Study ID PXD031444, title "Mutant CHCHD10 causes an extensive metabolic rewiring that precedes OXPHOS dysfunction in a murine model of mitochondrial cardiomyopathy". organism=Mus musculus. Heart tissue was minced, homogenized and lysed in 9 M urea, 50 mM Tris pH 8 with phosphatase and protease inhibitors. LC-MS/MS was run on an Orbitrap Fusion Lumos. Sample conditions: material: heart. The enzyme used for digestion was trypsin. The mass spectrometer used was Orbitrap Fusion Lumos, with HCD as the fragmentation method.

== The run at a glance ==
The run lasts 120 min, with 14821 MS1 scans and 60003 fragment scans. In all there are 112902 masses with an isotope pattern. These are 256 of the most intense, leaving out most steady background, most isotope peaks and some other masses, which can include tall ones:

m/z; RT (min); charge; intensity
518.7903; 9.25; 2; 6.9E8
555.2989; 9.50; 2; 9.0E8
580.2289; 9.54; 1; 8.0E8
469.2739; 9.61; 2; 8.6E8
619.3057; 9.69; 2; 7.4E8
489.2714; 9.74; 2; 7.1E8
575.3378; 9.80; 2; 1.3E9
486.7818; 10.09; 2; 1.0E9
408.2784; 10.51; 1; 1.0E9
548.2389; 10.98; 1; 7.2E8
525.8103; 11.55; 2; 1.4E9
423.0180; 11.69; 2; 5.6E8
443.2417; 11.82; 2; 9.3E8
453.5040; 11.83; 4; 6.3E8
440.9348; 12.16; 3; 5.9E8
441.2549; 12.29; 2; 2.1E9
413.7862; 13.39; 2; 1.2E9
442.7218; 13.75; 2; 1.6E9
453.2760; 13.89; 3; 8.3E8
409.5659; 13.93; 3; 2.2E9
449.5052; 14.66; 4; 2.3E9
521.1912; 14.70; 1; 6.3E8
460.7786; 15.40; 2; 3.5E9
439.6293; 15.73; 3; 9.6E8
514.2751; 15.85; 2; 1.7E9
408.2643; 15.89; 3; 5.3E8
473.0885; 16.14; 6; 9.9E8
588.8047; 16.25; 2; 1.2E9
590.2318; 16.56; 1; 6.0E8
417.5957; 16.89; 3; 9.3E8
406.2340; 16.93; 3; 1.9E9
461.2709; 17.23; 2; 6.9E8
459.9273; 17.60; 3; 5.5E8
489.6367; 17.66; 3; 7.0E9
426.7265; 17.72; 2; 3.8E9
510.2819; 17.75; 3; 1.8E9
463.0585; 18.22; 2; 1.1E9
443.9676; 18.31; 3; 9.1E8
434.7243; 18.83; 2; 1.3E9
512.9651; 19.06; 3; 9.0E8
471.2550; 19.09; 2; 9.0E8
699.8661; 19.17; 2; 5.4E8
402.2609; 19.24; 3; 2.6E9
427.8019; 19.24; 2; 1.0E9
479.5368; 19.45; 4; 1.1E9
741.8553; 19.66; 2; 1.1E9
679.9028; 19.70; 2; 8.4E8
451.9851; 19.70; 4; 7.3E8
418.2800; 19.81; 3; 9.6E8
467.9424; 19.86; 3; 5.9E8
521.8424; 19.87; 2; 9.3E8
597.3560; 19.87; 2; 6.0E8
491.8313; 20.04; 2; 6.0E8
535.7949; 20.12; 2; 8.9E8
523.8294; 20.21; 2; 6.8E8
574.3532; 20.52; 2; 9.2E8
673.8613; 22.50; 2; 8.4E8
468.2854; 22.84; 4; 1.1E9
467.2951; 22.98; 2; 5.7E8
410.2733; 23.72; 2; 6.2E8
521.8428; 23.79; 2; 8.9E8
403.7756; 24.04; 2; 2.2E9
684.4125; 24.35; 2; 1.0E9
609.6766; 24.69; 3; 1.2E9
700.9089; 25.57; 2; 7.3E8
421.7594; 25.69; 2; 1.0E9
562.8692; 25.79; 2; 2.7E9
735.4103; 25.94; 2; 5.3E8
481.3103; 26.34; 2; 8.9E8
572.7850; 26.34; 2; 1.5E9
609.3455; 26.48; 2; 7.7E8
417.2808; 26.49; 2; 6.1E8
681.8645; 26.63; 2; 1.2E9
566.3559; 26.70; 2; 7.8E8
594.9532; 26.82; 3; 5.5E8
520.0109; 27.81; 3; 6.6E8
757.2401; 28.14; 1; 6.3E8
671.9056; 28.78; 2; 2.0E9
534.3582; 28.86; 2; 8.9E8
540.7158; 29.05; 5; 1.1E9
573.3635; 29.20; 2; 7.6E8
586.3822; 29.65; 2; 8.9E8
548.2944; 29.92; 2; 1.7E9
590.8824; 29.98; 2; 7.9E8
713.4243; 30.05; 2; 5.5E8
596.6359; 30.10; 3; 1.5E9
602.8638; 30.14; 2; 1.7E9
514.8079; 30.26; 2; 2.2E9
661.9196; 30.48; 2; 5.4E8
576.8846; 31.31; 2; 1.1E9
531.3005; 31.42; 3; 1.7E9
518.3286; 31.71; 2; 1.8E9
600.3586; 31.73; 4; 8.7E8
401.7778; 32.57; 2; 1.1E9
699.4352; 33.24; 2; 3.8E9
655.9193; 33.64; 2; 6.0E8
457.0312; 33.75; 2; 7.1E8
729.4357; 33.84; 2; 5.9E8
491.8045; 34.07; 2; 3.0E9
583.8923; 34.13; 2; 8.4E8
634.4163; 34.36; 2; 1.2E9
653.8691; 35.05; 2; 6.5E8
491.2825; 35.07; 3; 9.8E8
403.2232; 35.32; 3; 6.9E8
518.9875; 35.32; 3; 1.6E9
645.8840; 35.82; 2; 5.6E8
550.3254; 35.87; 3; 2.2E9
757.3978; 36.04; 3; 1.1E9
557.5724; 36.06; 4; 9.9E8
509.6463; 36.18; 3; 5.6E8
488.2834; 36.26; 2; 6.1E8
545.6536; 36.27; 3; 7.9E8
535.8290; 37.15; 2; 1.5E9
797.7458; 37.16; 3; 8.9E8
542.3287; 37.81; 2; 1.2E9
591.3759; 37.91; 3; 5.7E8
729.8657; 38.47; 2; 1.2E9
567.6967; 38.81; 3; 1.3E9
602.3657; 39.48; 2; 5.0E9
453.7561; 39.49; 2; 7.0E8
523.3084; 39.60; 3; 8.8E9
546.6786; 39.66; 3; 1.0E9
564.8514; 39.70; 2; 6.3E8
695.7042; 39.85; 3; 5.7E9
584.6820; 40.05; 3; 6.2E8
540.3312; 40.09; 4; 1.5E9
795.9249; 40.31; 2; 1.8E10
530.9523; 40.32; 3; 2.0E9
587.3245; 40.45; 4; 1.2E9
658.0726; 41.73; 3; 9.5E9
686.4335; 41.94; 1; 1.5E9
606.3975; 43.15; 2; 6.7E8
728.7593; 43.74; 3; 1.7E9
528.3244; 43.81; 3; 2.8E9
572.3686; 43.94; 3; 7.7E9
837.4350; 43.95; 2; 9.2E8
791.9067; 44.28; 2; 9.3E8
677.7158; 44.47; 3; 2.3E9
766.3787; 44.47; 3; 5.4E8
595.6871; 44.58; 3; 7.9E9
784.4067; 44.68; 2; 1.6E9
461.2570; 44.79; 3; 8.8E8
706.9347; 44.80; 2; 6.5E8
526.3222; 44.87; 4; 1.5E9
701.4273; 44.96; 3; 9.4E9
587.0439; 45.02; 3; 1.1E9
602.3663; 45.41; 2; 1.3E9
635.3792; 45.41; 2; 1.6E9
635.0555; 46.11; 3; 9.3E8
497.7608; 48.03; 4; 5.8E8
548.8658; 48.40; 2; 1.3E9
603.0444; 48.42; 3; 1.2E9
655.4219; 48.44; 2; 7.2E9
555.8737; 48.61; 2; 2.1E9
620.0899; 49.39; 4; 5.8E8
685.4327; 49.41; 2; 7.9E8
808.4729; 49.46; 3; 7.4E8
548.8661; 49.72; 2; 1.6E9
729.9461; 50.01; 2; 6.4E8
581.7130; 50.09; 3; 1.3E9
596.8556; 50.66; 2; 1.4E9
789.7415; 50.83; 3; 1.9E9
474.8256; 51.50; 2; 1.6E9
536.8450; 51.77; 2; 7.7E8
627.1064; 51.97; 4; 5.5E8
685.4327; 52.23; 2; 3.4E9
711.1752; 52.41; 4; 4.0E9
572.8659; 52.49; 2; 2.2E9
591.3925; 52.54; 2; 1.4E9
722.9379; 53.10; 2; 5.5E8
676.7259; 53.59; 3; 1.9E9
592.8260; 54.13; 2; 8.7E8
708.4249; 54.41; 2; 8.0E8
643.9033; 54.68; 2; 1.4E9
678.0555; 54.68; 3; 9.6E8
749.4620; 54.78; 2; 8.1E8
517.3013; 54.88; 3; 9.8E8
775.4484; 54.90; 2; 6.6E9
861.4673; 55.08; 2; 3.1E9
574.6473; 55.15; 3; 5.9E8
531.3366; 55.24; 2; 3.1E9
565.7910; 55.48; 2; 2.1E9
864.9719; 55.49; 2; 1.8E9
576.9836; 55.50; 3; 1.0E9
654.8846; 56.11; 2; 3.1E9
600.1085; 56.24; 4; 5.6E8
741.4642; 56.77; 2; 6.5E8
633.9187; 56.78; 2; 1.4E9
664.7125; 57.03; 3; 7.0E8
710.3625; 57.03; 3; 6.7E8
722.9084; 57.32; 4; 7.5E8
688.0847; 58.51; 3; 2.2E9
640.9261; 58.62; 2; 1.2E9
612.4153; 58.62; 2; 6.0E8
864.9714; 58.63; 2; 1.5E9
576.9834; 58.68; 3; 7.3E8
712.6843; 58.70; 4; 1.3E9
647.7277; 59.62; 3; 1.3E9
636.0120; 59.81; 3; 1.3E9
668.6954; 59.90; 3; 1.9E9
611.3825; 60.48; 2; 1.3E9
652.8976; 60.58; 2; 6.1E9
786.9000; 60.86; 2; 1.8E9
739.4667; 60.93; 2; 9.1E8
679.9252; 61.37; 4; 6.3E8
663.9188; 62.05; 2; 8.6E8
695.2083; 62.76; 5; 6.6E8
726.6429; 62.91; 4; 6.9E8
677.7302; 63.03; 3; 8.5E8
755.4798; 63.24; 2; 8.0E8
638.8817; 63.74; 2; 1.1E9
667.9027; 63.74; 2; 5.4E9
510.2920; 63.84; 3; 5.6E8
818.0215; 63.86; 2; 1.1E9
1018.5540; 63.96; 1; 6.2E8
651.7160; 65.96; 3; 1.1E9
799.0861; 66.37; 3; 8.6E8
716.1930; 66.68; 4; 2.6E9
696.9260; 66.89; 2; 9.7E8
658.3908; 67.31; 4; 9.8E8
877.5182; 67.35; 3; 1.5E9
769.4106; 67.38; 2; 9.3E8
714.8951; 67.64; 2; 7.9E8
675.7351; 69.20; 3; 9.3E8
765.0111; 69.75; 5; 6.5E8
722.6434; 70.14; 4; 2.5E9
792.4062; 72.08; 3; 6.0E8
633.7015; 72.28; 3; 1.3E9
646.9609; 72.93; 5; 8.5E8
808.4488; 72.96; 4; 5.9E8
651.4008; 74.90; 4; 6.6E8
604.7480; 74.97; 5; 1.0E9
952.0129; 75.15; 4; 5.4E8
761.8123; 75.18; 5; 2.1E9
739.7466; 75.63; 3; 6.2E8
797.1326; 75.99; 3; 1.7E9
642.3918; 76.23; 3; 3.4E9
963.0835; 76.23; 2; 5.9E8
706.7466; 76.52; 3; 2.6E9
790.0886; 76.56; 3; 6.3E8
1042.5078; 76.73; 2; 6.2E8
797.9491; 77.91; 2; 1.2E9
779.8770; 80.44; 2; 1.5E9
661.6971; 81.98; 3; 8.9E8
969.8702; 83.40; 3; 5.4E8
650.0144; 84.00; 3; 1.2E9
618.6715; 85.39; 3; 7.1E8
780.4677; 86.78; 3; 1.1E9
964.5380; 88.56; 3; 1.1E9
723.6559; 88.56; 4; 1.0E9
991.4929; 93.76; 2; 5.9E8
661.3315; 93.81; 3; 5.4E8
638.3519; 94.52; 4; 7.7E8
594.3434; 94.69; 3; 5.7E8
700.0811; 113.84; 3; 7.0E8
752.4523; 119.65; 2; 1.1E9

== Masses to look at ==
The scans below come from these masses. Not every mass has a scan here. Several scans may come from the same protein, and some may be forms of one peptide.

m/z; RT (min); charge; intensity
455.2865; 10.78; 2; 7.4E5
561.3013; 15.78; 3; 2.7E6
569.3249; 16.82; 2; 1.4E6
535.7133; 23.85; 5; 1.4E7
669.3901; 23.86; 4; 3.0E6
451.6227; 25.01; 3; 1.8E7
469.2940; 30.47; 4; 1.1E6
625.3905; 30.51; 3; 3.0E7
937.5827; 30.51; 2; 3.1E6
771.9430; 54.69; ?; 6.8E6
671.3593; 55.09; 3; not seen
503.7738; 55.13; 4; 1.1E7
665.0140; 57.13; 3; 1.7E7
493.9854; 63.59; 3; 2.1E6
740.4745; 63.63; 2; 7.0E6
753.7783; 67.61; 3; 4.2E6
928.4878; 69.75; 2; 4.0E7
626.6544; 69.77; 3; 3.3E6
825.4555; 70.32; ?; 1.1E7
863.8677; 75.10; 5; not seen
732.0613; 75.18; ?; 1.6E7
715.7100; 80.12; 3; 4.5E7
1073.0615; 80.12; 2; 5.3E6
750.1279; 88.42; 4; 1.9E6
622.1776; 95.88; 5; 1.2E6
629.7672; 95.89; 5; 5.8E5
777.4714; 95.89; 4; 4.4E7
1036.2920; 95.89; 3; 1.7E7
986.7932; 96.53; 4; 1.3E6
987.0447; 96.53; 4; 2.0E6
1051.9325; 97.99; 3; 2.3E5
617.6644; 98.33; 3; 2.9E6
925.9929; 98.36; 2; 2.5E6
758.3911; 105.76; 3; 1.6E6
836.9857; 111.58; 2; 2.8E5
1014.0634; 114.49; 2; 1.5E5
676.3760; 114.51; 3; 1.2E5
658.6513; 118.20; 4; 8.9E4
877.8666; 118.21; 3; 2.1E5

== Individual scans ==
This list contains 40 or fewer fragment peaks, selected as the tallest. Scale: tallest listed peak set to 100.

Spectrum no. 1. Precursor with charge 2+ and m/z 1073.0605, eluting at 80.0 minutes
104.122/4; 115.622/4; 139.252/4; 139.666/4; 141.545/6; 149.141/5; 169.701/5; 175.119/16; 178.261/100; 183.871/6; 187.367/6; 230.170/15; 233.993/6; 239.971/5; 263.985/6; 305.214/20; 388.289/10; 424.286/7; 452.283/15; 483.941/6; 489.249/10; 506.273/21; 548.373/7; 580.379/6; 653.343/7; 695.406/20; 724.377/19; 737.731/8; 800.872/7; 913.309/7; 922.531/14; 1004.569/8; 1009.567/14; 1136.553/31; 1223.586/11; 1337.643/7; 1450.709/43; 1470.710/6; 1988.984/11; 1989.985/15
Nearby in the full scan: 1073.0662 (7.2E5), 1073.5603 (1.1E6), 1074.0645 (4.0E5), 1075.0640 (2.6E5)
Peak assignments: 175.119 = y1, 305.214 = whole tag, 489.249 = y4-NH3, 506.273 = y4, 580.379 = b2, 653.343 = y5, 695.406 = b3, 724.377 = y6, 922.531 = b5, 1009.567 = b6, 1136.553 = y9, 1223.586 = y10, 1337.643 = y11, 1450.709 = y12
Interpretation: K[TMTpro]FDLNSPWEAFPAYR
Assignment confidence: 75%
Other candidates: [TMTpro]-KFDLNSPWEAFPAYR (25%)

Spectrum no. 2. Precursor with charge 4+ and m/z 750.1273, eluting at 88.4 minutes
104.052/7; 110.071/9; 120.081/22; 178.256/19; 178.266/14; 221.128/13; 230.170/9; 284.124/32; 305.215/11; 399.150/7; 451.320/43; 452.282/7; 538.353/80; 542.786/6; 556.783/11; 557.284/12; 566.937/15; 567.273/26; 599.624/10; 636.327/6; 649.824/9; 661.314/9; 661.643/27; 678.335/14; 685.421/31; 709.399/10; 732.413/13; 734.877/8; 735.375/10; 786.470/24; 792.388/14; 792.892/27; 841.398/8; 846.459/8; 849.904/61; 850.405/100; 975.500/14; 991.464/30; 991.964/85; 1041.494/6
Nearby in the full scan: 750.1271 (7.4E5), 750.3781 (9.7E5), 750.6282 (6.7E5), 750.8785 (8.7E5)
Peak assignments: 104.052 = M immonium, 110.071 = H immonium, 120.081 = F immonium, 284.124 = int DPA, 305.215 = whole tag, 399.150 = int DDPA, 451.320 = y1, 452.282 = b1, 538.353 = y2, 556.783 = b6++, 557.284 = b6++ isotope, 566.937 = b11+++, 567.273 = b11+++ isotope, 649.824 = b7++, 661.314 = b14+++, 678.335 = b8++, 685.421 = y3, 709.399 = b3, 734.877 = b9++, 735.375 = b9++ isotope, 786.470 = y4, 792.388 = b10++, 792.892 = b10++ isotope, 846.459 = b4, 849.904 = b11++, 850.405 = b11++ isotope, 975.500 = b5, 991.464 = b14++
Interpretation: [TMTpro]-FWAHEHWGLDDPADVMTFSK[TMTpro]
Assignment confidence: 99%

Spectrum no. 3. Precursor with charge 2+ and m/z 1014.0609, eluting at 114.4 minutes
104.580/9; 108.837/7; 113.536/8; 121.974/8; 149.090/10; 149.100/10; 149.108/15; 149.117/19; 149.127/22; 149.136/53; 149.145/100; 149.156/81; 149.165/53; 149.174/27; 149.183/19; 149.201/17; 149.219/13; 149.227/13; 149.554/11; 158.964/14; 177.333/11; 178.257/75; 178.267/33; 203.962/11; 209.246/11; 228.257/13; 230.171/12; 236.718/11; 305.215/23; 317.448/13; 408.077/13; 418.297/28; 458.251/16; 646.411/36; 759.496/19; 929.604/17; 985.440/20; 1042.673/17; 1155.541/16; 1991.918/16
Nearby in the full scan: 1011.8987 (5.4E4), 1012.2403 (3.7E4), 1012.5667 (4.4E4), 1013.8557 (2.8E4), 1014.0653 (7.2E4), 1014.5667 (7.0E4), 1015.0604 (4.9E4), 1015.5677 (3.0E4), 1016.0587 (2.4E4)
Peak assignments: 305.215 = whole tag, 418.297 = b1, 458.251 = y3, 646.411 = b3, 759.496 = b4, 929.604 = b6, 985.440 = y8, 1042.673 = b7, 1155.541 = y10
Interpretation: [TMTpro]-ILDIIGLPGEEDWPR
Assignment confidence: 99%

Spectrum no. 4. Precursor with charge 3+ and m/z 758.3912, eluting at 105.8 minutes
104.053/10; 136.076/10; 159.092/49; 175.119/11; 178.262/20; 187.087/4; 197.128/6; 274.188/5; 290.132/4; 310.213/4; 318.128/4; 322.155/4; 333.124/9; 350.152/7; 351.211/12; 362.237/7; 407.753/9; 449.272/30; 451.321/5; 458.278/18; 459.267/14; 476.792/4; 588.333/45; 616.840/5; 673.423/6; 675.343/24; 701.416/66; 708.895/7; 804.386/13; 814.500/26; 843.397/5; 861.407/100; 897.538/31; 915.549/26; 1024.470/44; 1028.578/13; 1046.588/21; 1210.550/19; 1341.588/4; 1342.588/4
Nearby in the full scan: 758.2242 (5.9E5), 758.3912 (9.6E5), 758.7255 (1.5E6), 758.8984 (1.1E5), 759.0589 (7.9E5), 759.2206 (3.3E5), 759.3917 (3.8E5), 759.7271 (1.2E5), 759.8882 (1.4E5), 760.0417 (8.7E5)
Peak assignments: no assignments
Interpretation: no confident match

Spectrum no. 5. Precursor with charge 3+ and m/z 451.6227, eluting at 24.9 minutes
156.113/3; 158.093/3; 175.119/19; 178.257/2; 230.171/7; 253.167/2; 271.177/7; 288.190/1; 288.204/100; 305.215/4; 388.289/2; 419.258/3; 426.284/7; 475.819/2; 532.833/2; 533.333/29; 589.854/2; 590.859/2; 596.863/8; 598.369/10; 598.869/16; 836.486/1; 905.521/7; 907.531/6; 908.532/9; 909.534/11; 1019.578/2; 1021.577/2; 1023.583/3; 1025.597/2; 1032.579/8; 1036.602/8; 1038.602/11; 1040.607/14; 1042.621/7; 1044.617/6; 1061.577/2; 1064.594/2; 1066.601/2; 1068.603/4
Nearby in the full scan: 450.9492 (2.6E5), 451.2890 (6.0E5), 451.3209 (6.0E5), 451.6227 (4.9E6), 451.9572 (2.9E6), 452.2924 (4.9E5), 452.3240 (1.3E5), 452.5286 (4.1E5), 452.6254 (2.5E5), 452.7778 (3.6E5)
Peak assignments: no assignments
Interpretation: unassigned

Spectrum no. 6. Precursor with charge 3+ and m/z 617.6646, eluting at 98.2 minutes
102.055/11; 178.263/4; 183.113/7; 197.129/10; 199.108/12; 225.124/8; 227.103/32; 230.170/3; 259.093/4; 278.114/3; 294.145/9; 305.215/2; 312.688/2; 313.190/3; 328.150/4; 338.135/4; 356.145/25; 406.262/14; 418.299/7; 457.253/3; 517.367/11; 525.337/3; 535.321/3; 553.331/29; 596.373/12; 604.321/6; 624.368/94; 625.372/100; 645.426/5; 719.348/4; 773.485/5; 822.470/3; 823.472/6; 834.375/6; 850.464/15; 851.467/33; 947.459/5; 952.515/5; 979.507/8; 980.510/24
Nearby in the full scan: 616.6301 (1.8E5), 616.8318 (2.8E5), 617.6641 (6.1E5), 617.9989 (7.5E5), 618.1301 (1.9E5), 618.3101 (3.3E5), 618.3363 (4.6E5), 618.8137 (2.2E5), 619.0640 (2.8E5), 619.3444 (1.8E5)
Peak assignments: 305.215 = whole tag, 418.299 = b1, 457.253 = y4, 517.367 = b2, 604.321 = y5, 645.426 = b3, 719.348 = y6, 773.485 = b4, 834.375 = y7, 947.459 = y8
Interpretation: [TMTpro]-LVQQMLDDFGPQR
Assignment confidence: 90%

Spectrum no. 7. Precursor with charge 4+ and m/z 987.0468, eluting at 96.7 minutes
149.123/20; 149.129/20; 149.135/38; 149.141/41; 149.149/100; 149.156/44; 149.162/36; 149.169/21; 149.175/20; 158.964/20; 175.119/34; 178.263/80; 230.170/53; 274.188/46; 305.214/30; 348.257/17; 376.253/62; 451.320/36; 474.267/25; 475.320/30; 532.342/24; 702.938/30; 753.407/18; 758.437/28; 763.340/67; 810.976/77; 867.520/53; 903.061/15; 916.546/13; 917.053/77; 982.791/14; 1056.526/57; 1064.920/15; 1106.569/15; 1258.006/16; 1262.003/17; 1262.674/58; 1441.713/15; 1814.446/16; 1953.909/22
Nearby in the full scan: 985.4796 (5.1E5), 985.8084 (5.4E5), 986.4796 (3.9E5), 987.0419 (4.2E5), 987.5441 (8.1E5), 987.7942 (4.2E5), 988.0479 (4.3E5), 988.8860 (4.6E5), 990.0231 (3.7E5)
Peak assignments: 175.119 = y1, 274.188 = y2, 305.214 = whole tag, 348.257 = a1, 376.253 = b1, 474.267 = y4, 475.320 = b2, 532.342 = b3, 702.938 = b8++, 758.437 = b5, 763.340 = y6, 810.976 = b10++, 867.520 = b11++, 917.053 = b12++, 1056.526 = y15++, 1441.713 = y9
Interpretation: [TMTpro]-AVGPEITK[TMTpro]TDLVPAFQNLMK[TMTpro]DC[Carbamidomethyl]EAEVR as its M+1 isotope
Assignment confidence: 99%

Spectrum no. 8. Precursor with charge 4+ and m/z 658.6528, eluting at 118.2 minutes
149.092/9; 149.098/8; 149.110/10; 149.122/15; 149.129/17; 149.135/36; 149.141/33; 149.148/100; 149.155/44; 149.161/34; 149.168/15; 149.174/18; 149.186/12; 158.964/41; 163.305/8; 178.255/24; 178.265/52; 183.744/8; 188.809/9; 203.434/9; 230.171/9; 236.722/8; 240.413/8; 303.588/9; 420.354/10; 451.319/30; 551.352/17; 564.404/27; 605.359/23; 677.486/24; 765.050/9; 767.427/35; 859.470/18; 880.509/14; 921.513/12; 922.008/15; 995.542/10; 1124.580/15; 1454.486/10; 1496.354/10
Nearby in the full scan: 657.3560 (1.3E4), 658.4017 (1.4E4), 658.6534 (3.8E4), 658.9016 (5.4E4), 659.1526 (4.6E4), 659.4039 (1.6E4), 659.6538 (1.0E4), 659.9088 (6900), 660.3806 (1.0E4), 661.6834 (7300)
Peak assignments: 451.319 = y1, 551.352 = b2, 564.404 = y2, 605.359 = int GK[TMTpro]D, 677.486 = y3, 767.427 = b4, 880.509 = b5, 921.513 = b11++, 922.008 = b11++ isotope, 995.542 = b6, 1124.580 = b7
Interpretation: [TMTpro]-FVTDIDELGK[TMTpro]DLLLK[TMTpro]
Assignment confidence: 99%

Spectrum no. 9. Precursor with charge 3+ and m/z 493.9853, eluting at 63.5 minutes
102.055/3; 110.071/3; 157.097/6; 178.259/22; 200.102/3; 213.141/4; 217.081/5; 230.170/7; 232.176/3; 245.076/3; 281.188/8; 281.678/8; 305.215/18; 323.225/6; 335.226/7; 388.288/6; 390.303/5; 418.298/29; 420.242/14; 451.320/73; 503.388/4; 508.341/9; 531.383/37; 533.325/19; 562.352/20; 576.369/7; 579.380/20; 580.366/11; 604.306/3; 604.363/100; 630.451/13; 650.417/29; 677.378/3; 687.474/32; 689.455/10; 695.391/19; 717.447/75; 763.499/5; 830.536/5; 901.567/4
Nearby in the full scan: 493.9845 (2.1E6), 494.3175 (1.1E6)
Peak assignments: 200.102 = int AQ, 281.678 = y2-NH3++, 305.215 = whole tag, 420.242 = b1, 451.320 = y1, 533.325 = b2, 562.352 = y2-NH3, 576.369 = a3, 579.380 = y2, 604.363 = b3, 650.417 = y3, 689.455 = a4, 717.447 = b4, 763.499 = y4, 830.536 = b5, 901.567 = b6
Interpretation: [TMTpro]-DLAIIAQK[TMTpro]
Assignment confidence: 99%

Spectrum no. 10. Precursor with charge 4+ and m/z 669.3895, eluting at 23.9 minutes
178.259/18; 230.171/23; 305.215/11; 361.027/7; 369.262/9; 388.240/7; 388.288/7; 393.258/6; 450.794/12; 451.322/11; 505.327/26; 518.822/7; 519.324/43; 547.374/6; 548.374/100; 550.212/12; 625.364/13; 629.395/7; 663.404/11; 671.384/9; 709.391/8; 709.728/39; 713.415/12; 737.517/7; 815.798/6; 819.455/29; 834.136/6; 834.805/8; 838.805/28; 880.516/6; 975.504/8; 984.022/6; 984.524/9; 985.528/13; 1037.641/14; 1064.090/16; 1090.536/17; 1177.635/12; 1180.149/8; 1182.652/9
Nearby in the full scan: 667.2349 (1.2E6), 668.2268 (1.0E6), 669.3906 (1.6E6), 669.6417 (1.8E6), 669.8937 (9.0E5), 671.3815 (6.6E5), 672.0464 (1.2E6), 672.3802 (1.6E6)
Peak assignments: 305.215 = whole tag, 369.262 = b1++, 450.794 = b2++, 451.322 = y1, 519.324 = b3++, 548.374 = y2, 625.364 = b5++, 663.404 = y3, 671.384 = b9+++, 709.728 = b10+++, 713.415 = y7++, 737.517 = b1, 819.455 = y9++, 975.504 = int PDTNK[TMTpro]D, 1037.641 = b3, 1064.090 = b10++
Interpretation: [TMTpro]-K[TMTpro]YHPDTNK[TMTpro]DDPK[TMTpro]
Assignment confidence: 99%

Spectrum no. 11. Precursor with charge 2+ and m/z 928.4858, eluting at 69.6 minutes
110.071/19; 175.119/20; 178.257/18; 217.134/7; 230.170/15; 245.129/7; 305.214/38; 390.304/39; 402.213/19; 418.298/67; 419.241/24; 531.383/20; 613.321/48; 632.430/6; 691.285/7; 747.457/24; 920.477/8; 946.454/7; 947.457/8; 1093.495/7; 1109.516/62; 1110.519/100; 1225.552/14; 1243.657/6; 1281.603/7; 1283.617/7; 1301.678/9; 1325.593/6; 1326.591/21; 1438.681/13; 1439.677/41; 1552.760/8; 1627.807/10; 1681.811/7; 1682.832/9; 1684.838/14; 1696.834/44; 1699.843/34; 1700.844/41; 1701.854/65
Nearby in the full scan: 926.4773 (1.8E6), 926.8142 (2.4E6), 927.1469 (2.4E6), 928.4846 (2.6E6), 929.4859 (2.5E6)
Peak assignments: 110.071 = H immonium, 175.119 = y1, 217.134 = int PF-CO, 245.129 = int PF, 305.214 = whole tag, 390.304 = a1, 402.213 = y3-NH3, 418.298 = b1, 419.241 = y3, 531.383 = b2, 613.321 = y5, 632.430 = b3, 747.457 = b4, 946.454 = y8, 947.457 = y8 isotope, 1109.516 = y9, 1243.657 = b8, 1325.593 = y11, 1438.681 = y12
Interpretation: [TMTpro]-ILTDYGFEGHPFR
Assignment confidence: 99%

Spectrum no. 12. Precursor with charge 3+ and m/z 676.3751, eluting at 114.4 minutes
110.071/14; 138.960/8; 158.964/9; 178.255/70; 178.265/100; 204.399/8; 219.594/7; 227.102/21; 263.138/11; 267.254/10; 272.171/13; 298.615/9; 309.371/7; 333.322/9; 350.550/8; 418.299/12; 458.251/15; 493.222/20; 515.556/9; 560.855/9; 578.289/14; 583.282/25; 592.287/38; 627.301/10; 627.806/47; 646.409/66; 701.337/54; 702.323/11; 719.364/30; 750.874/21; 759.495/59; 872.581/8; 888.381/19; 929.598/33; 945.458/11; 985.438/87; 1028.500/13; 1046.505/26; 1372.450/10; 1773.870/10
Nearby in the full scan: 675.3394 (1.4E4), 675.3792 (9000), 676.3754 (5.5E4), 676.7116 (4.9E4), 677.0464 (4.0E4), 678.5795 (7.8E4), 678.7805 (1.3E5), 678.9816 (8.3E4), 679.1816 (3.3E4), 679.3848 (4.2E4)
The same neutral mass as scan 3, at another charge and at about the same time. Shared peaks include scan 3's b1, b3, b4, b6, y3 and y8.
Peak assignments: 272.171 = y2, 418.299 = b1, 458.251 = y3, 493.222 = y8++, 646.409 = b3, 702.323 = y5, 759.495 = b4, 872.581 = b5, 888.381 = y7, 929.598 = b6, 985.438 = y8
Interpretation: [TMTpro]-ILDIIGLPGEEDWPR
Assignment confidence: 99%

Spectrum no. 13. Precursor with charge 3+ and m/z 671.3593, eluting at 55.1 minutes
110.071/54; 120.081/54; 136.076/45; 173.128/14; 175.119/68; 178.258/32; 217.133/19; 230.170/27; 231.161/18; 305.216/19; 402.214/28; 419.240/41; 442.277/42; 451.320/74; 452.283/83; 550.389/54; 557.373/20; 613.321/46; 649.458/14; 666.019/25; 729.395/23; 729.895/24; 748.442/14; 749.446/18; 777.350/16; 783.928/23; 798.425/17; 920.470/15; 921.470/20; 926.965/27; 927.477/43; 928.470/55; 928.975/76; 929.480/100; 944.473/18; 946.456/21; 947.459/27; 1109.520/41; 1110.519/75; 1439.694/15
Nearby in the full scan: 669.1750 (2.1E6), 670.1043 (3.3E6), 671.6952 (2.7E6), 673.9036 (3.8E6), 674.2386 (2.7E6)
Compared with scan 11, this peptide measures about 156.10 Da heavier. The peaks in common include scan 11's y1, y3, y5, y8 and y9.
Peak assignments: 110.071 = H immonium, 120.081 = F immonium, 136.076 = Y immonium, 175.119 = y1, 231.161 = b1++, 305.216 = whole tag, 402.214 = y3-NH3, 419.240 = y3, 452.283 = b5++, 557.373 = b2-NH3, 613.321 = y5, 946.456 = y8, 1109.520 = y9
Interpretation: [TMTpro]-RILTDYGFEGHPFR
Assignment confidence: 90%

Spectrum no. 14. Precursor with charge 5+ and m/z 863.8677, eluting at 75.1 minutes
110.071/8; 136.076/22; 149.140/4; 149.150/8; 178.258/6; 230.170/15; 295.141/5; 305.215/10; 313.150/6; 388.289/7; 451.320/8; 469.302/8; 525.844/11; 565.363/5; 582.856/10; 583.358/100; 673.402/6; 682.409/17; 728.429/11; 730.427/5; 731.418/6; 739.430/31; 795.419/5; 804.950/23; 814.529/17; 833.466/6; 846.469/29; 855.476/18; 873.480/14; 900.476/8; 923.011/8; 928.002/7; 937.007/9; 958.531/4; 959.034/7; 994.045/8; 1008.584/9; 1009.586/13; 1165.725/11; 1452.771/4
Peak assignments: 110.071 = H immonium, 136.076 = Y immonium, 295.141 = int PTN-H2O, 305.215 = whole tag, 313.150 = int PTN, 451.320 = y1, 469.302 = b3++, 525.844 = b4++, 565.363 = y2, 583.358 = b5++, 673.402 = b7-H2O++, 682.409 = b7++, 728.429 = y3, 730.427 = b8-H2O++, 731.418 = y7++, 739.430 = b8++, 804.950 = b9++, 846.469 = b10-H2O++, 855.476 = b10++, 873.480 = y9++, 900.476 = y5, 923.011 = y10++, 928.002 = b11-H2O++, 937.007 = b11++, 958.531 = y11++, 959.034 = y11++ isotope, 994.045 = y12++
Interpretation: [TMTpro]-AK[TMTpro]ELDPTNMTYITNQAAVHFEK[TMTpro]GDYNK[TMTpro]
Assignment confidence: 99%

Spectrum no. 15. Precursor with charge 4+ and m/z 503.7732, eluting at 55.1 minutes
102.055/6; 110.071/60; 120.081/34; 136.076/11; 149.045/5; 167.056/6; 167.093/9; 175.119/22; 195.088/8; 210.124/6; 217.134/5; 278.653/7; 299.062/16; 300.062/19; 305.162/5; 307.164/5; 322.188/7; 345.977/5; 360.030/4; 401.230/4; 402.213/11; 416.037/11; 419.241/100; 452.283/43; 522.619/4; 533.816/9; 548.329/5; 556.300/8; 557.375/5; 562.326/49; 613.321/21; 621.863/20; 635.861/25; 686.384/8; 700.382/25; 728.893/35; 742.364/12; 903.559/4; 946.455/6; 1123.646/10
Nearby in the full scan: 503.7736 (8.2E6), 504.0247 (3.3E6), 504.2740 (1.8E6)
Same neutral mass as scan 13, at another charge and at about the same time. Recurring here: scan 13's b5++, y1, y3, y5 and y8.
Peak assignments: 102.055 = E immonium, 110.071 = H immonium, 120.081 = F immonium, 136.076 = Y immonium, 167.093 = int GH-CO, 175.119 = y1, 195.088 = int GH, 210.124 = y3++, 278.653 = y4++, 305.162 = y2-NH3, 307.164 = y5++, 322.188 = y2, 401.230 = y3-H2O, 402.213 = y3-NH3, 419.241 = y3, 452.283 = b5++, 533.816 = b6++, 556.300 = y4, 557.375 = b2-NH3, 562.326 = b7++, 613.321 = y5, 635.861 = b8++, 700.382 = b9++, 728.893 = b10++, 742.364 = y6, 903.559 = b5, 946.455 = y8, 1123.646 = b7
Interpretation: [TMTpro]-RILTDYGFEGHPFR
Assignment confidence: 99%

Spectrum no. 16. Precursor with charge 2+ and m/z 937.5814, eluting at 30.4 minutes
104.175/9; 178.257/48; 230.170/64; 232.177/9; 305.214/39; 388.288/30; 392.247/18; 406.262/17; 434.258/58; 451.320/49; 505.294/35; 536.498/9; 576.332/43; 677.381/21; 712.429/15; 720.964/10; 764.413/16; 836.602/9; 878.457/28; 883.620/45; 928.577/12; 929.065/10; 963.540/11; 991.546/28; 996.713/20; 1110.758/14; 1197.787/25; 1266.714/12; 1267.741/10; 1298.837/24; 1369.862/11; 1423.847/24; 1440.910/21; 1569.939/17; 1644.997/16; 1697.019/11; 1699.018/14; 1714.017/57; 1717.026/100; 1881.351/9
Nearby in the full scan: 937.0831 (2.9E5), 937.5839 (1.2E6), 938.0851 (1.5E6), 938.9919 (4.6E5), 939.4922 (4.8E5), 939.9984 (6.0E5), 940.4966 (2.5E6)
Peak assignments: 305.214 = whole tag, 406.262 = a1, 434.258 = b1, 451.320 = y1, 505.294 = b2, 576.332 = b3, 677.381 = b4, 712.429 = b8++, 720.964 = y8++, 764.413 = b5, 878.457 = b6, 883.620 = y2, 928.577 = precursor-H2O++, 929.065 = precursor-NH3++, 963.540 = a7, 991.546 = b7, 996.713 = y3, 1110.758 = y4, 1197.787 = y5, 1298.837 = y6, 1369.862 = y7, 1423.847 = b8, 1440.910 = y8
Interpretation: [TMTpro]-EAATSNLK[TMTpro]K[TMTpro]
Assignment confidence: 99%

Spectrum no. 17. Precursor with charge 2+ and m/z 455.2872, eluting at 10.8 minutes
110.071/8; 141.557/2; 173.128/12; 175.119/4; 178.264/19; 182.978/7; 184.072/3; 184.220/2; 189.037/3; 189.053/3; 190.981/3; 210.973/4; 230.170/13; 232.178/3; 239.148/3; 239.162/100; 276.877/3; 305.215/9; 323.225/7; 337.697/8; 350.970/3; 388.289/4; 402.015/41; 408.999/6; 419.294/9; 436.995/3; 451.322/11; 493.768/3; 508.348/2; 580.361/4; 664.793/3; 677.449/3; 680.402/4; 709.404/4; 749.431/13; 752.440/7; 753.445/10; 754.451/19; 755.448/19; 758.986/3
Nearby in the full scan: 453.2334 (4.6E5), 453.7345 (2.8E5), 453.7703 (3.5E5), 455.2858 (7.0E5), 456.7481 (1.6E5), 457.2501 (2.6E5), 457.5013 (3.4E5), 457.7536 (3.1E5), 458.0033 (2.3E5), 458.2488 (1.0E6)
Peak assignments: no assignments
Interpretation: unassigned

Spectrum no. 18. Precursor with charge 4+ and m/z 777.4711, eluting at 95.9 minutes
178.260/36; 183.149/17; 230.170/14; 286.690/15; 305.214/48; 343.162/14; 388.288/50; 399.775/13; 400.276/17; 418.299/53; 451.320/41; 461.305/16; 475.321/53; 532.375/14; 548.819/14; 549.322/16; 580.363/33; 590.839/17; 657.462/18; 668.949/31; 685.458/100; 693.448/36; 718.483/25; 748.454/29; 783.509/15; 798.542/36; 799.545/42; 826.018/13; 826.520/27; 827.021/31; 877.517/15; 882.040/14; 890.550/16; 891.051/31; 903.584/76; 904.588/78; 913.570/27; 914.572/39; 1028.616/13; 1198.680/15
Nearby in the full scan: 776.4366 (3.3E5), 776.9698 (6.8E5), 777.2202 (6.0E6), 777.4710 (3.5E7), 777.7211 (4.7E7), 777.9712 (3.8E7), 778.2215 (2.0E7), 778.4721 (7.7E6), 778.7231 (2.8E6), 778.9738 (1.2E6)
Peak assignments: 305.214 = whole tag, 343.162 = int LDN, 418.299 = b1, 451.320 = y1, 475.321 = b2, 532.375 = int VK[TMTpro], 580.363 = y2, 657.462 = a4, 685.458 = b4, 693.448 = y3, 748.454 = int SEVK[TMTpro], 798.542 = b5, 826.018 = y9++, 903.584 = y5, 904.588 = y5 isotope, 913.570 = b6
Interpretation: [TMTpro]-IGPILDNSTLQSEVK[TMTpro]PILEK[TMTpro]
Assignment confidence: 99%

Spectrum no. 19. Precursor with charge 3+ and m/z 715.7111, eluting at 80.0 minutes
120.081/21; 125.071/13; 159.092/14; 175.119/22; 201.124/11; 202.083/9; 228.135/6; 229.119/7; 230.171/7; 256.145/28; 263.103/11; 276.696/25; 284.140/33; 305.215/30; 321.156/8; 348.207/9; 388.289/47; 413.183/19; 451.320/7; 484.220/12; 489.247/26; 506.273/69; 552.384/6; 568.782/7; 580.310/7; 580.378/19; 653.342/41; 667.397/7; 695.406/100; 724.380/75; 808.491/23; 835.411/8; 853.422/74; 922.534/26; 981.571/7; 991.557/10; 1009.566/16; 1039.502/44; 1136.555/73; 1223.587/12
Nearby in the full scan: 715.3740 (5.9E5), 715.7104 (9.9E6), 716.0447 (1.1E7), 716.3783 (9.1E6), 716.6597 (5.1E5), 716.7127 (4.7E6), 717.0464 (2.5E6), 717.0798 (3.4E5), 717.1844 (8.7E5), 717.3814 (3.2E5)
Peak assignments: 120.081 = F immonium, 159.092 = W immonium, 175.119 = y1, 201.124 = int DL-CO, 202.083 = int NS, 228.135 = int LN, 229.119 = int DL, 256.145 = int PW-CO, 263.103 = int FD, 284.140 = int PW, 305.215 = whole tag, 321.156 = y2-NH3, 348.207 = b3++, 413.183 = int PWE, 484.220 = int PWEA, 489.247 = y4-NH3, 506.273 = y4, 552.384 = a2, 568.782 = y9++, 580.378 = b2, 653.342 = y5, 695.406 = b3, 724.380 = y6, 808.491 = b4, 835.411 = y7-H2O, 853.422 = y7, 922.534 = b5, 981.571 = a6, 991.557 = b6-H2O, 1009.566 = b6, 1039.502 = y8, 1136.555 = y9, 1223.587 = y10
Interpretation: K[TMTpro]FDLNSPWEAFPAYR
Assignment confidence: 90%
Other candidates: [TMTpro]-KFDLNSPWEAFPAYR (5%)

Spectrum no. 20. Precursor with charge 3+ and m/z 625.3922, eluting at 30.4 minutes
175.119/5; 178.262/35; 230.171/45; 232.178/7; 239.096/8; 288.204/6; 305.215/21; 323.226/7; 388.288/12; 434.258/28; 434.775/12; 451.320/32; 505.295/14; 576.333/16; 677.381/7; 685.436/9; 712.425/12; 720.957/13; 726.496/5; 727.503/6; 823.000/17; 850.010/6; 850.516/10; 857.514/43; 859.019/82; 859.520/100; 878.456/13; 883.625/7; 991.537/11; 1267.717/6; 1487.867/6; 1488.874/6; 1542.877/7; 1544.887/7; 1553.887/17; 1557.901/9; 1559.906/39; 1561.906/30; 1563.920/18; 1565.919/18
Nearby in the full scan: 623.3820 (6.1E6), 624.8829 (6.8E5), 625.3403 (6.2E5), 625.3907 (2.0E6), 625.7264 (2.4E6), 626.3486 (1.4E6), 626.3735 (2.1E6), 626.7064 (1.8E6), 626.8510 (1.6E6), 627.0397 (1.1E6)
Same neutral mass as scan 16, in a different charge state and at about the same time. Recurring here: scan 16's b3, b4, b6, b7, b8++, y1, y2 and y8++.
Peak assignments: 305.215 = whole tag, 434.258 = b1, 451.320 = y1, 505.295 = b2, 576.333 = b3, 677.381 = b4, 685.436 = y7++, 712.425 = b8++, 720.957 = y8++, 878.456 = b6, 883.625 = y2, 991.537 = b7
Interpretation: [TMTpro]-EAATSNLK[TMTpro]K[TMTpro]
Assignment confidence: 99%

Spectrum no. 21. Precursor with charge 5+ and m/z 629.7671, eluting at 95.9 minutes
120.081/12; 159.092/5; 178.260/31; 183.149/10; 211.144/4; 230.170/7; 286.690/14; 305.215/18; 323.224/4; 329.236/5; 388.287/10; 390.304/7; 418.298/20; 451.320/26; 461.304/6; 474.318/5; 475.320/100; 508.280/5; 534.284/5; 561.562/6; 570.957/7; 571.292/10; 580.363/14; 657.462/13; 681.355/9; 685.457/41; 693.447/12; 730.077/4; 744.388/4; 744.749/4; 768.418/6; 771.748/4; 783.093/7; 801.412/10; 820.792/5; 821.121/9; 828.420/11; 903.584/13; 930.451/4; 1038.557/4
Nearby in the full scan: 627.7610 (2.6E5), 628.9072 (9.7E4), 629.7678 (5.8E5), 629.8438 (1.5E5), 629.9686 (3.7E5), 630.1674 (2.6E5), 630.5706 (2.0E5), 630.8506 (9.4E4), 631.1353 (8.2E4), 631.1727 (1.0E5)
Peak assignments: 183.149 = int PI-CO, 211.144 = int PI, 305.215 = whole tag, 390.304 = a1, 418.298 = b1, 451.320 = y1, 475.320 = b2, 580.363 = y2, 657.462 = a4, 685.457 = b4, 693.447 = y3, 744.749 = y14+++, 783.093 = y15+++, 820.792 = y16+++, 821.121 = y16+++ isotope, 903.584 = y5
Interpretation: [TMTpro]-IGPILDNSTLQSEVK[TMTpro]PILEK[TMTpro] with a calcium ion in place of two protons (+37.947 Da) (unlocalised)
Assignment confidence: 40%

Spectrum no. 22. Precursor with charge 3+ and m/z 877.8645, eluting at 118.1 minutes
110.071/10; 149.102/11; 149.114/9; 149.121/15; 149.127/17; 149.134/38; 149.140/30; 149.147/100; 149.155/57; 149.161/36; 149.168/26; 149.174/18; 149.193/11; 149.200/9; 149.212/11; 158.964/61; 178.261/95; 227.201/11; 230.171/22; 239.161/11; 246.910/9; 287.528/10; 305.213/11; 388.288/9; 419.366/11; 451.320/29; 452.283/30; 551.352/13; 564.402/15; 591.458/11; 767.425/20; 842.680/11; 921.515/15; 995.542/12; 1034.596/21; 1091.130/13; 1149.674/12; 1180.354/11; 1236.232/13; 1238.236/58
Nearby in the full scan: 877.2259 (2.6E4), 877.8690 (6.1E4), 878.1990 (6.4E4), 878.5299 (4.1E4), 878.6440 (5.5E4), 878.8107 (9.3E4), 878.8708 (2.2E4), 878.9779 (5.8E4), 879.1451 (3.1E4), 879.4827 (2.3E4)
Same neutral mass as scan 8, in a different charge state and at about the same time. Recurring here: that scan's b2, b4, b6, b11++, y1 and y2.
Peak assignments: 305.213 = whole tag, 451.320 = y1, 452.283 = b1, 551.352 = b2, 564.402 = y2, 767.425 = b4, 921.515 = b11++, 995.542 = b6, 1034.596 = b13++, 1091.130 = b14++
Interpretation: [TMTpro]-FVTDIDELGK[TMTpro]DLLLK[TMTpro]
Assignment confidence: 99%

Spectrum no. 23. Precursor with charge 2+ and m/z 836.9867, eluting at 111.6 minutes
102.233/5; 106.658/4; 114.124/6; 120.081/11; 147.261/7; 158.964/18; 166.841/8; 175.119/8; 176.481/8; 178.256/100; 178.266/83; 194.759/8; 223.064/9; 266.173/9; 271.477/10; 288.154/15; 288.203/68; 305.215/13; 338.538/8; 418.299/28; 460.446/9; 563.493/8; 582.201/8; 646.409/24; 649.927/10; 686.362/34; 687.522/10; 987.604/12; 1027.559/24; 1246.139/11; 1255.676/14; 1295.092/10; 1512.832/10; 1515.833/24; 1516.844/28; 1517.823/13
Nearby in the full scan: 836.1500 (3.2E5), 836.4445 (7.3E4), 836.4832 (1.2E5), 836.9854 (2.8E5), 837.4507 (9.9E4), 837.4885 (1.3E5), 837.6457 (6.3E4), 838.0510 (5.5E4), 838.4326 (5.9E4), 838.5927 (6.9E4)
Peak assignments: 175.119 = y1, 288.203 = y2, 305.215 = whole tag, 418.299 = b1, 646.409 = b3, 686.362 = y5, 987.604 = b6, 1027.559 = y8, 1255.676 = y10
Interpretation: [TMTpro]-LLDLVEPWDLR
Assignment confidence: 99%

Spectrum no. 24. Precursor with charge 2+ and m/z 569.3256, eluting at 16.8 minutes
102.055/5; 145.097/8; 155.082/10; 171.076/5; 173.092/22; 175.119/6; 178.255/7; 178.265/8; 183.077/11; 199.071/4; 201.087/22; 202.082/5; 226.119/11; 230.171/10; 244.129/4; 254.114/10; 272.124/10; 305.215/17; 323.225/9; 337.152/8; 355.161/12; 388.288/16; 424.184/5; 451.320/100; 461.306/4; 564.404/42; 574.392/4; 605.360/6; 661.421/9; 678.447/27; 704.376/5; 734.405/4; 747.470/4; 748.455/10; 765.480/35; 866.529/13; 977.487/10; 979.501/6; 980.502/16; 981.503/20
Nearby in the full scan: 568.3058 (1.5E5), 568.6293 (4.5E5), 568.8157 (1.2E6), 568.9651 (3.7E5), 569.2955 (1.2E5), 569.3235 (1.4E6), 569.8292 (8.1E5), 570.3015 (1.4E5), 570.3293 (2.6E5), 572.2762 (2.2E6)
Peak assignments: 102.055 = a1, 173.092 = a2, 183.077 = b2-H2O, 201.087 = b2, 202.082 = int SN, 244.129 = a3, 254.114 = b3-H2O, 272.124 = b3, 305.215 = whole tag, 355.161 = b4-H2O, 451.320 = y1, 564.404 = y2, 661.421 = y3-NH3, 678.447 = y3, 747.470 = y4-H2O, 748.455 = y4-NH3, 765.480 = y4, 866.529 = y5
Interpretation: EAATSNLK[TMTpro]
Assignment confidence: 99%

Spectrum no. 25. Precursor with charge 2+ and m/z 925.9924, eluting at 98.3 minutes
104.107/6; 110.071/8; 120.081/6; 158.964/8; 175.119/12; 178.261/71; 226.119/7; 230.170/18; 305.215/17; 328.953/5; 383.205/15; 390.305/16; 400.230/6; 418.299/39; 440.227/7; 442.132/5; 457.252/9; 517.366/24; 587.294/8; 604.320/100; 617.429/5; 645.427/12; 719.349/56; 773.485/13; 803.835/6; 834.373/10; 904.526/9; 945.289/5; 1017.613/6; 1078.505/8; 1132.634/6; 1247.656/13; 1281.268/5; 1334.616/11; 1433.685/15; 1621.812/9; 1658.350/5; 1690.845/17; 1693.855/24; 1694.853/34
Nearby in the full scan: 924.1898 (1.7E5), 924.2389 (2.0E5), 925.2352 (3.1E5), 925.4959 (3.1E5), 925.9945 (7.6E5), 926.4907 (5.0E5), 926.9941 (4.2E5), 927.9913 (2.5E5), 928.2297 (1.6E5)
The same neutral mass as scan 6, in a different charge state and at about the same time. Shared peaks include that scan's b1, b2, b3, b4, y4, y5, y6 and y7.
Peak assignments: 120.081 = F immonium, 175.119 = y1, 226.119 = int PQ, 305.215 = whole tag, 383.205 = y3-NH3, 390.305 = a1, 400.230 = y3, 418.299 = b1, 440.227 = y4-NH3, 457.252 = y4, 517.366 = b2, 587.294 = y5-NH3, 604.320 = y5, 617.429 = a3, 645.427 = b3, 719.349 = y6, 773.485 = b4, 834.373 = y7, 904.526 = b5, 1017.613 = b6, 1078.505 = y9, 1132.634 = b7, 1247.656 = b8, 1334.616 = y11, 1433.685 = y12
Interpretation: [TMTpro]-LVQQMLDDFGPQR
Assignment confidence: 99%

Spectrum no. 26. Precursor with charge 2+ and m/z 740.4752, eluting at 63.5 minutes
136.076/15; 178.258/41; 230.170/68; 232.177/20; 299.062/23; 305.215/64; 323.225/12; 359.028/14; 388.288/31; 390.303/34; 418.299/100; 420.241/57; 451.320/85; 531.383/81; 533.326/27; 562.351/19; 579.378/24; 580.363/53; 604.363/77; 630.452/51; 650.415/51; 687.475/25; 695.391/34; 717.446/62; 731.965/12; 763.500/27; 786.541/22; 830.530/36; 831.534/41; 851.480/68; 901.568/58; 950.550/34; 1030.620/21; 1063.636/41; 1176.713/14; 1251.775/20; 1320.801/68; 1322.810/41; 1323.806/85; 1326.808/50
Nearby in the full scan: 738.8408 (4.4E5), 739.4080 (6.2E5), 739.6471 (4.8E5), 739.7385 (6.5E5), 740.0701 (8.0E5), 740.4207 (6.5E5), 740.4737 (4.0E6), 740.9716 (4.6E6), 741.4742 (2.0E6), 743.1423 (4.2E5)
The same neutral mass as scan 9, in a different charge state and at about the same time. Shared peaks include that scan's b3, b4, b5, b6, y1, y2, y3 and y4.
Peak assignments: 305.215 = whole tag, 420.241 = b1, 451.320 = y1, 533.326 = b2, 562.351 = y2-NH3, 579.378 = y2, 604.363 = b3, 650.415 = y3, 717.446 = b4, 731.965 = precursor-NH3++, 763.500 = y4, 830.530 = b5, 901.568 = b6
Interpretation: [TMTpro]-DLAIIAQK[TMTpro]
Assignment confidence: 99%

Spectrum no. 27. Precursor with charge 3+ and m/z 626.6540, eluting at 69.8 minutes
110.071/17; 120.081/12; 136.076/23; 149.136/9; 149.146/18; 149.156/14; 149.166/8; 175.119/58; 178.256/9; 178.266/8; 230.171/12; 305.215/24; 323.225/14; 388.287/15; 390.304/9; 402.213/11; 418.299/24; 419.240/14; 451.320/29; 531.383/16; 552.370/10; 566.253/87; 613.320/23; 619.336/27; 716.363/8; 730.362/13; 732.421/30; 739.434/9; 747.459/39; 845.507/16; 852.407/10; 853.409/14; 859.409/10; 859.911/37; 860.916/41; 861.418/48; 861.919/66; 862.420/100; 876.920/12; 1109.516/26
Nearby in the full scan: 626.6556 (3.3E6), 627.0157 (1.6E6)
Compared with scan 11, the neutral mass is about 21.98 Da heavier. Shared peaks include scan 11's b1, b2, b4, y1, y3 and y5.
Peak assignments: 110.071 = H immonium, 120.081 = F immonium, 136.076 = Y immonium, 175.119 = y1, 305.215 = whole tag, 390.304 = a1, 402.213 = y3-NH3, 418.299 = b1, 419.240 = y3, 531.383 = b2, 566.253 = y9++, 613.320 = y5, 730.362 = b10++, 747.459 = b4
Interpretation: [TMTpro]-ILTDYGFEGHPFR and a sodium ion in place of a proton (+21.982 Da), position not fixed by the fragments
Assignment confidence: 90%

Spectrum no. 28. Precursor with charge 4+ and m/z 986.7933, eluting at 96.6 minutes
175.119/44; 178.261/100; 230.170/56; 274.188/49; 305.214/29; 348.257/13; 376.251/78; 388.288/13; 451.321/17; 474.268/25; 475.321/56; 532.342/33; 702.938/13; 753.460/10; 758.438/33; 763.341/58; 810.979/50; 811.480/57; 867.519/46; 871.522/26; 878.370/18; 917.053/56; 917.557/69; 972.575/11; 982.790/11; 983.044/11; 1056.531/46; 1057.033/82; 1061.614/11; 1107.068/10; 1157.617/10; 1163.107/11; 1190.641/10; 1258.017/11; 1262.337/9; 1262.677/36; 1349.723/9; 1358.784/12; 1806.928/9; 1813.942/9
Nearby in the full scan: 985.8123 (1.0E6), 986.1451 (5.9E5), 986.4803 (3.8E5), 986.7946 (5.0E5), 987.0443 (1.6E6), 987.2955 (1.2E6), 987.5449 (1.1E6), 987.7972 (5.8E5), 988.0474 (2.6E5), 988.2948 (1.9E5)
Peak assignments: 175.119 = y1, 274.188 = y2, 305.214 = whole tag, 348.257 = a1, 376.251 = b1, 474.268 = y4, 475.321 = b2, 532.342 = b3, 702.938 = b8++, 753.460 = b9++, 758.438 = b5, 763.341 = y6, 810.979 = b10++, 811.480 = b10++ isotope, 867.519 = b11++, 871.522 = b6, 878.370 = y7, 917.053 = b12++, 917.557 = b12++ isotope, 972.575 = b7, 1056.531 = y15++, 1057.033 = y15++ isotope
Interpretation: [TMTpro]-AVGPEITK[TMTpro]TDLVPAFQNLMK[TMTpro]DC[Carbamidomethyl]EAEVR
Assignment confidence: 99%

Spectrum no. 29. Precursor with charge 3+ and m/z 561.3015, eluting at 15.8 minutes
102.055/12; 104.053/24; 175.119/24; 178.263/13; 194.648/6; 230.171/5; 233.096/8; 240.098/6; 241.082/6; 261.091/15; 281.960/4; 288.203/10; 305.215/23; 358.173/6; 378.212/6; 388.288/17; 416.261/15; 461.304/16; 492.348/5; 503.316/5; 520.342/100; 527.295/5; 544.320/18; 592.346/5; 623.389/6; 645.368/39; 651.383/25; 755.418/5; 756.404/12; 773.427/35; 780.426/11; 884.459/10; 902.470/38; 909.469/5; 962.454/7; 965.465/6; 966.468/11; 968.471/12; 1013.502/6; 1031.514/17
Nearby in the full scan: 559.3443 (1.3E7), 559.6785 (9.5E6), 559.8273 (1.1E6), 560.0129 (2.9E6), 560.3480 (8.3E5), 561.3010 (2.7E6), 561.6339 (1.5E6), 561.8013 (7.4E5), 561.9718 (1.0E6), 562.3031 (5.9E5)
Peak assignments: 102.055 = E immonium, 104.053 = M immonium, 175.119 = y1, 233.096 = int ME-CO, 261.091 = int ME, 288.203 = y2, 305.215 = whole tag, 358.173 = int QTQ, 378.212 = y6-H2O++, 416.261 = y3, 492.348 = a2, 503.316 = b2-NH3, 520.342 = b2, 527.295 = y4-NH3, 544.320 = y4, 623.389 = a3, 645.368 = y5, 651.383 = b3, 755.418 = y6-H2O, 756.404 = y6-NH3, 773.427 = y6, 780.426 = b4, 884.459 = y7-H2O, 902.470 = y7, 909.469 = b5, 1013.502 = y8-H2O, 1031.514 = y8
Interpretation: SK[TMTpro]MEEQTQQIR
Assignment confidence: 99%

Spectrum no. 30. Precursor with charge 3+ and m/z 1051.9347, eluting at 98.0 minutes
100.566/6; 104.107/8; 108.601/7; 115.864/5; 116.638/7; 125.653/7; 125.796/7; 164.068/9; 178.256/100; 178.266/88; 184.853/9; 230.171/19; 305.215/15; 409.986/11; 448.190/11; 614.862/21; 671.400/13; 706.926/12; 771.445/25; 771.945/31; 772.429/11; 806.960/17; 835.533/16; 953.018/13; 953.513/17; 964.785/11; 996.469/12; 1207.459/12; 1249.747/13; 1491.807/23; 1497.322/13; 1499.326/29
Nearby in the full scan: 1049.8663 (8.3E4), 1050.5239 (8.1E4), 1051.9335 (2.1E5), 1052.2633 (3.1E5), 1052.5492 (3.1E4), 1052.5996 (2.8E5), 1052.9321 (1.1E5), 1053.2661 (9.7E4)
Peak assignments: 305.215 = whole tag, 614.862 = b5++, 671.400 = b6++, 706.926 = b7++, 771.445 = b8++, 771.945 = b8++ isotope, 806.960 = b9++, 835.533 = y4, 953.018 = b11++, 953.513 = b11++ isotope, 1249.747 = y8
Interpretation: [TMTpro]-EK[TMTpro]FSQLAEAYEVLSDEVK[TMTpro]R
Assignment confidence: 90%

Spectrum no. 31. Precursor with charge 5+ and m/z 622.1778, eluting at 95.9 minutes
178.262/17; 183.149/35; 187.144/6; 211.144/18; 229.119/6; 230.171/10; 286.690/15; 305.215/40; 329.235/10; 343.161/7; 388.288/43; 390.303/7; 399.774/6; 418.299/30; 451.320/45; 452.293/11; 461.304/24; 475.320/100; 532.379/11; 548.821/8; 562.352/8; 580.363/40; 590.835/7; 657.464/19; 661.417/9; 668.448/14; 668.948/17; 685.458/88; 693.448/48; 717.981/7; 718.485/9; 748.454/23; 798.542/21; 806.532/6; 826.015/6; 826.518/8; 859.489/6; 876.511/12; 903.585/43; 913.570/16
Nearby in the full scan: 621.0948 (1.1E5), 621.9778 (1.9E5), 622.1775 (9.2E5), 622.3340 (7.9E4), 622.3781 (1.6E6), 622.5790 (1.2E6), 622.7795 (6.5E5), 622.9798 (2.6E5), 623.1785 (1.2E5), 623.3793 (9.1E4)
The same neutral mass as scan 18, in a different charge state and at about the same time. Shared peaks include that scan's b4, b5, b6, y1, y2, y3, y5 and y9++.
Peak assignments: 183.149 = int PI-CO, 211.144 = int PI, 229.119 = int LD, 305.215 = whole tag, 343.161 = int LDN, 390.303 = a1, 418.299 = b1, 451.320 = y1, 452.293 = y5++, 475.320 = b2, 532.379 = int VK[TMTpro], 562.352 = y2-H2O, 580.363 = y2, 657.464 = a4, 661.417 = int EVK[TMTpro], 668.448 = y6++, 668.948 = y6++ isotope, 685.458 = b4, 693.448 = y3, 717.981 = y7++, 718.485 = y7++ isotope, 748.454 = int SEVK[TMTpro], 798.542 = b5, 806.532 = y4, 826.015 = y9++, 826.518 = y9++ isotope, 903.585 = y5, 913.570 = b6
Interpretation: [TMTpro]-IGPILDNSTLQSEVK[TMTpro]PILEK[TMTpro]
Assignment confidence: 99%

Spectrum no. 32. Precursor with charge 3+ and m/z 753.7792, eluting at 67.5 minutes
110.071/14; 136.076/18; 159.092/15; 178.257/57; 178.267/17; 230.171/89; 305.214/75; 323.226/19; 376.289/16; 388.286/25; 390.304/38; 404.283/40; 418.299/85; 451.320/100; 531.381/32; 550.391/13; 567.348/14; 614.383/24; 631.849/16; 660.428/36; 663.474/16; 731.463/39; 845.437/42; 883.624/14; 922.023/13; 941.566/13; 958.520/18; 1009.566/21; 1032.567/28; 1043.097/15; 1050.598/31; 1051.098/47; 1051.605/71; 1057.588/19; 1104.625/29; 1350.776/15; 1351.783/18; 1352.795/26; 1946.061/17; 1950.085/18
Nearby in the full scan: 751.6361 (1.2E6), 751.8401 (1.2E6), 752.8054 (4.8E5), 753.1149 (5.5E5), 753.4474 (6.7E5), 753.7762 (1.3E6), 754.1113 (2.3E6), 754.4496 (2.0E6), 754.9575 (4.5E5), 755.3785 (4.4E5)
Peak assignments: 159.092 = W immonium, 305.214 = whole tag, 390.304 = a1, 418.299 = b1, 451.320 = y1, 531.381 = b2, 614.383 = y5++, 660.428 = b3, 731.463 = b4, 883.624 = y2, 1032.567 = b6
Interpretation: [TMTpro]-ILEAWDTNEK[TMTpro]K[TMTpro]
Assignment confidence: 99%
Looks chimeric with: [TMTpro]-VYYDLVK[TMTpro] [z=2] - 550.391 = y2, 567.348 = b2, 663.474 = y3, 845.437 = b4, 941.566 = y5, 958.520 = b5, 1057.588 = b6, 1104.625 = y6

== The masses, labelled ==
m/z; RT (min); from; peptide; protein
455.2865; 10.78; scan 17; unlabelled; -
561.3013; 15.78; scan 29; SK[TMTpro]MEEQTQQIR; Apoe
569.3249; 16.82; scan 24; EAATSNLK[TMTpro]; Ppp2r1a
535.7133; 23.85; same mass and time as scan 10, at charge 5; [TMTpro]-K[TMTpro]YHPDTNK[TMTpro]DDPK[TMTpro]; Dnaja3
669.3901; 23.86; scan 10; [TMTpro]-K[TMTpro]YHPDTNK[TMTpro]DDPK[TMTpro]; Dnaja3
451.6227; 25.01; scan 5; unlabelled; -
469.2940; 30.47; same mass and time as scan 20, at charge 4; [TMTpro]-EAATSNLK[TMTpro]K[TMTpro]; Ppp2r1a
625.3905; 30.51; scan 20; [TMTpro]-EAATSNLK[TMTpro]K[TMTpro]; Ppp2r1a
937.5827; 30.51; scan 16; [TMTpro]-EAATSNLK[TMTpro]K[TMTpro]; Ppp2r1a
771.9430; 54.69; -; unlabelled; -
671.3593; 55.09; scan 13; [TMTpro]-RILTDYGFEGHPFR; Ndufs3
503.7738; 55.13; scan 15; [TMTpro]-RILTDYGFEGHPFR; Ndufs3
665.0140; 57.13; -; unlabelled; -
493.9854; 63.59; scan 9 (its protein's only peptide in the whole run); [TMTpro]-DLAIIAQK[TMTpro]; As3mt (rests on one peptide)
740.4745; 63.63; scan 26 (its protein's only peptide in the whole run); [TMTpro]-DLAIIAQK[TMTpro]; As3mt (rests on one peptide)
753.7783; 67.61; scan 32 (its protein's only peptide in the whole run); [TMTpro]-ILEAWDTNEK[TMTpro]K[TMTpro]; Ppp6r3 (rests on one peptide)
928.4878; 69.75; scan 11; [TMTpro]-ILTDYGFEGHPFR; Ndufs3
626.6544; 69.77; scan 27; [TMTpro]-ILTDYGFEGHPFR, carrying a sodium ion in place of a proton (+21.982 Da) at an undetermined site; Ndufs3
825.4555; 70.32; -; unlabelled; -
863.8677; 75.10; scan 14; [TMTpro]-AK[TMTpro]ELDPTNMTYITNQAAVHFEK[TMTpro]GDYNK[TMTpro]; Stip1
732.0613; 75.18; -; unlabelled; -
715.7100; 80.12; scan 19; K[TMTpro]FDLNSPWEAFPAYR (site uncertain); Ndufs3
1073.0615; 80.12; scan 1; K[TMTpro]FDLNSPWEAFPAYR (site uncertain); Ndufs3
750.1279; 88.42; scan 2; [TMTpro]-FWAHEHWGLDDPADVMTFSK[TMTpro]; Abat
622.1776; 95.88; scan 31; [TMTpro]-IGPILDNSTLQSEVK[TMTpro]PILEK[TMTpro]; Ppp2r1a
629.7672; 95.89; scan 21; [TMTpro]-IGPILDNSTLQSEVK[TMTpro]PILEK[TMTpro] with a calcium ion in place of two protons (+37.947 Da); the site is not settled (only a guess); Ppp2r1a, if the peptide is right
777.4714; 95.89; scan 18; [TMTpro]-IGPILDNSTLQSEVK[TMTpro]PILEK[TMTpro]; Ppp2r1a
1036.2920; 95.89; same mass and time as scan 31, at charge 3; [TMTpro]-IGPILDNSTLQSEVK[TMTpro]PILEK[TMTpro]; Ppp2r1a
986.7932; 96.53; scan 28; [TMTpro]-AVGPEITK[TMTpro]TDLVPAFQNLMK[TMTpro]DC[Carbamidomethyl]EAEVR; Ppp2r1a
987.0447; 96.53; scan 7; [TMTpro]-AVGPEITK[TMTpro]TDLVPAFQNLMK[TMTpro]DC[Carbamidomethyl]EAEVR as its M+1 isotope; Ppp2r1a
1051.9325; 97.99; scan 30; [TMTpro]-EK[TMTpro]FSQLAEAYEVLSDEVK[TMTpro]R; Dnaja3
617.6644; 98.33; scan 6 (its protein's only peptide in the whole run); [TMTpro]-LVQQMLDDFGPQR; Urod (rests on one peptide)
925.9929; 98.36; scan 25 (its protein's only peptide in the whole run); [TMTpro]-LVQQMLDDFGPQR; Urod (rests on one peptide)
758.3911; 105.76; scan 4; unlabelled; -
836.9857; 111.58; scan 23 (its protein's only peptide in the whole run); [TMTpro]-LLDLVEPWDLR; Mroh1 (rests on one peptide)
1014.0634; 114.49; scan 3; [TMTpro]-ILDIIGLPGEEDWPR; Cdk6
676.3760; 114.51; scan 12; [TMTpro]-ILDIIGLPGEEDWPR; Cdk6
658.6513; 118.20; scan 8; [TMTpro]-FVTDIDELGK[TMTpro]DLLLK[TMTpro]; Cdk6
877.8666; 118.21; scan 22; [TMTpro]-FVTDIDELGK[TMTpro]DLLLK[TMTpro]; Cdk6

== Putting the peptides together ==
- Scans 1, 11, 13, 15, 19 and 27: 3 peptides of NADH dehydrogenase [ubiquinone] iron-sulfur protein 3, mitochondrial (Ndufs3, Q9DCT2). These scans cover residues 185-198 and 231-245 of its 263 residues.
- Scans 3, 8, 12 and 22: 2 peptides of Cyclin-dependent kinase 6 (Cdk6, Q64261). These scans cover residues 231-245 and 265-279 of its 326 residues.
- Scans 7, 16, 18, 20, 24, 28 and 31: 4 peptides of Serine/threonine-protein phosphatase 2A 65 kDa regulatory subunit A alpha isoform (Ppp2r1a, Q76MZ3). These scans cover residues 273-299, 460-468 and 547-566 of its 589 residues. Scan 21 may belong here too.
- Scans 10 and 30: 2 peptides of DnaJ homolog subfamily A member 3, mitochondrial (Dnaja3, Q99M87). These scans cover residues 119-130 and 133-151 of its 480 residues.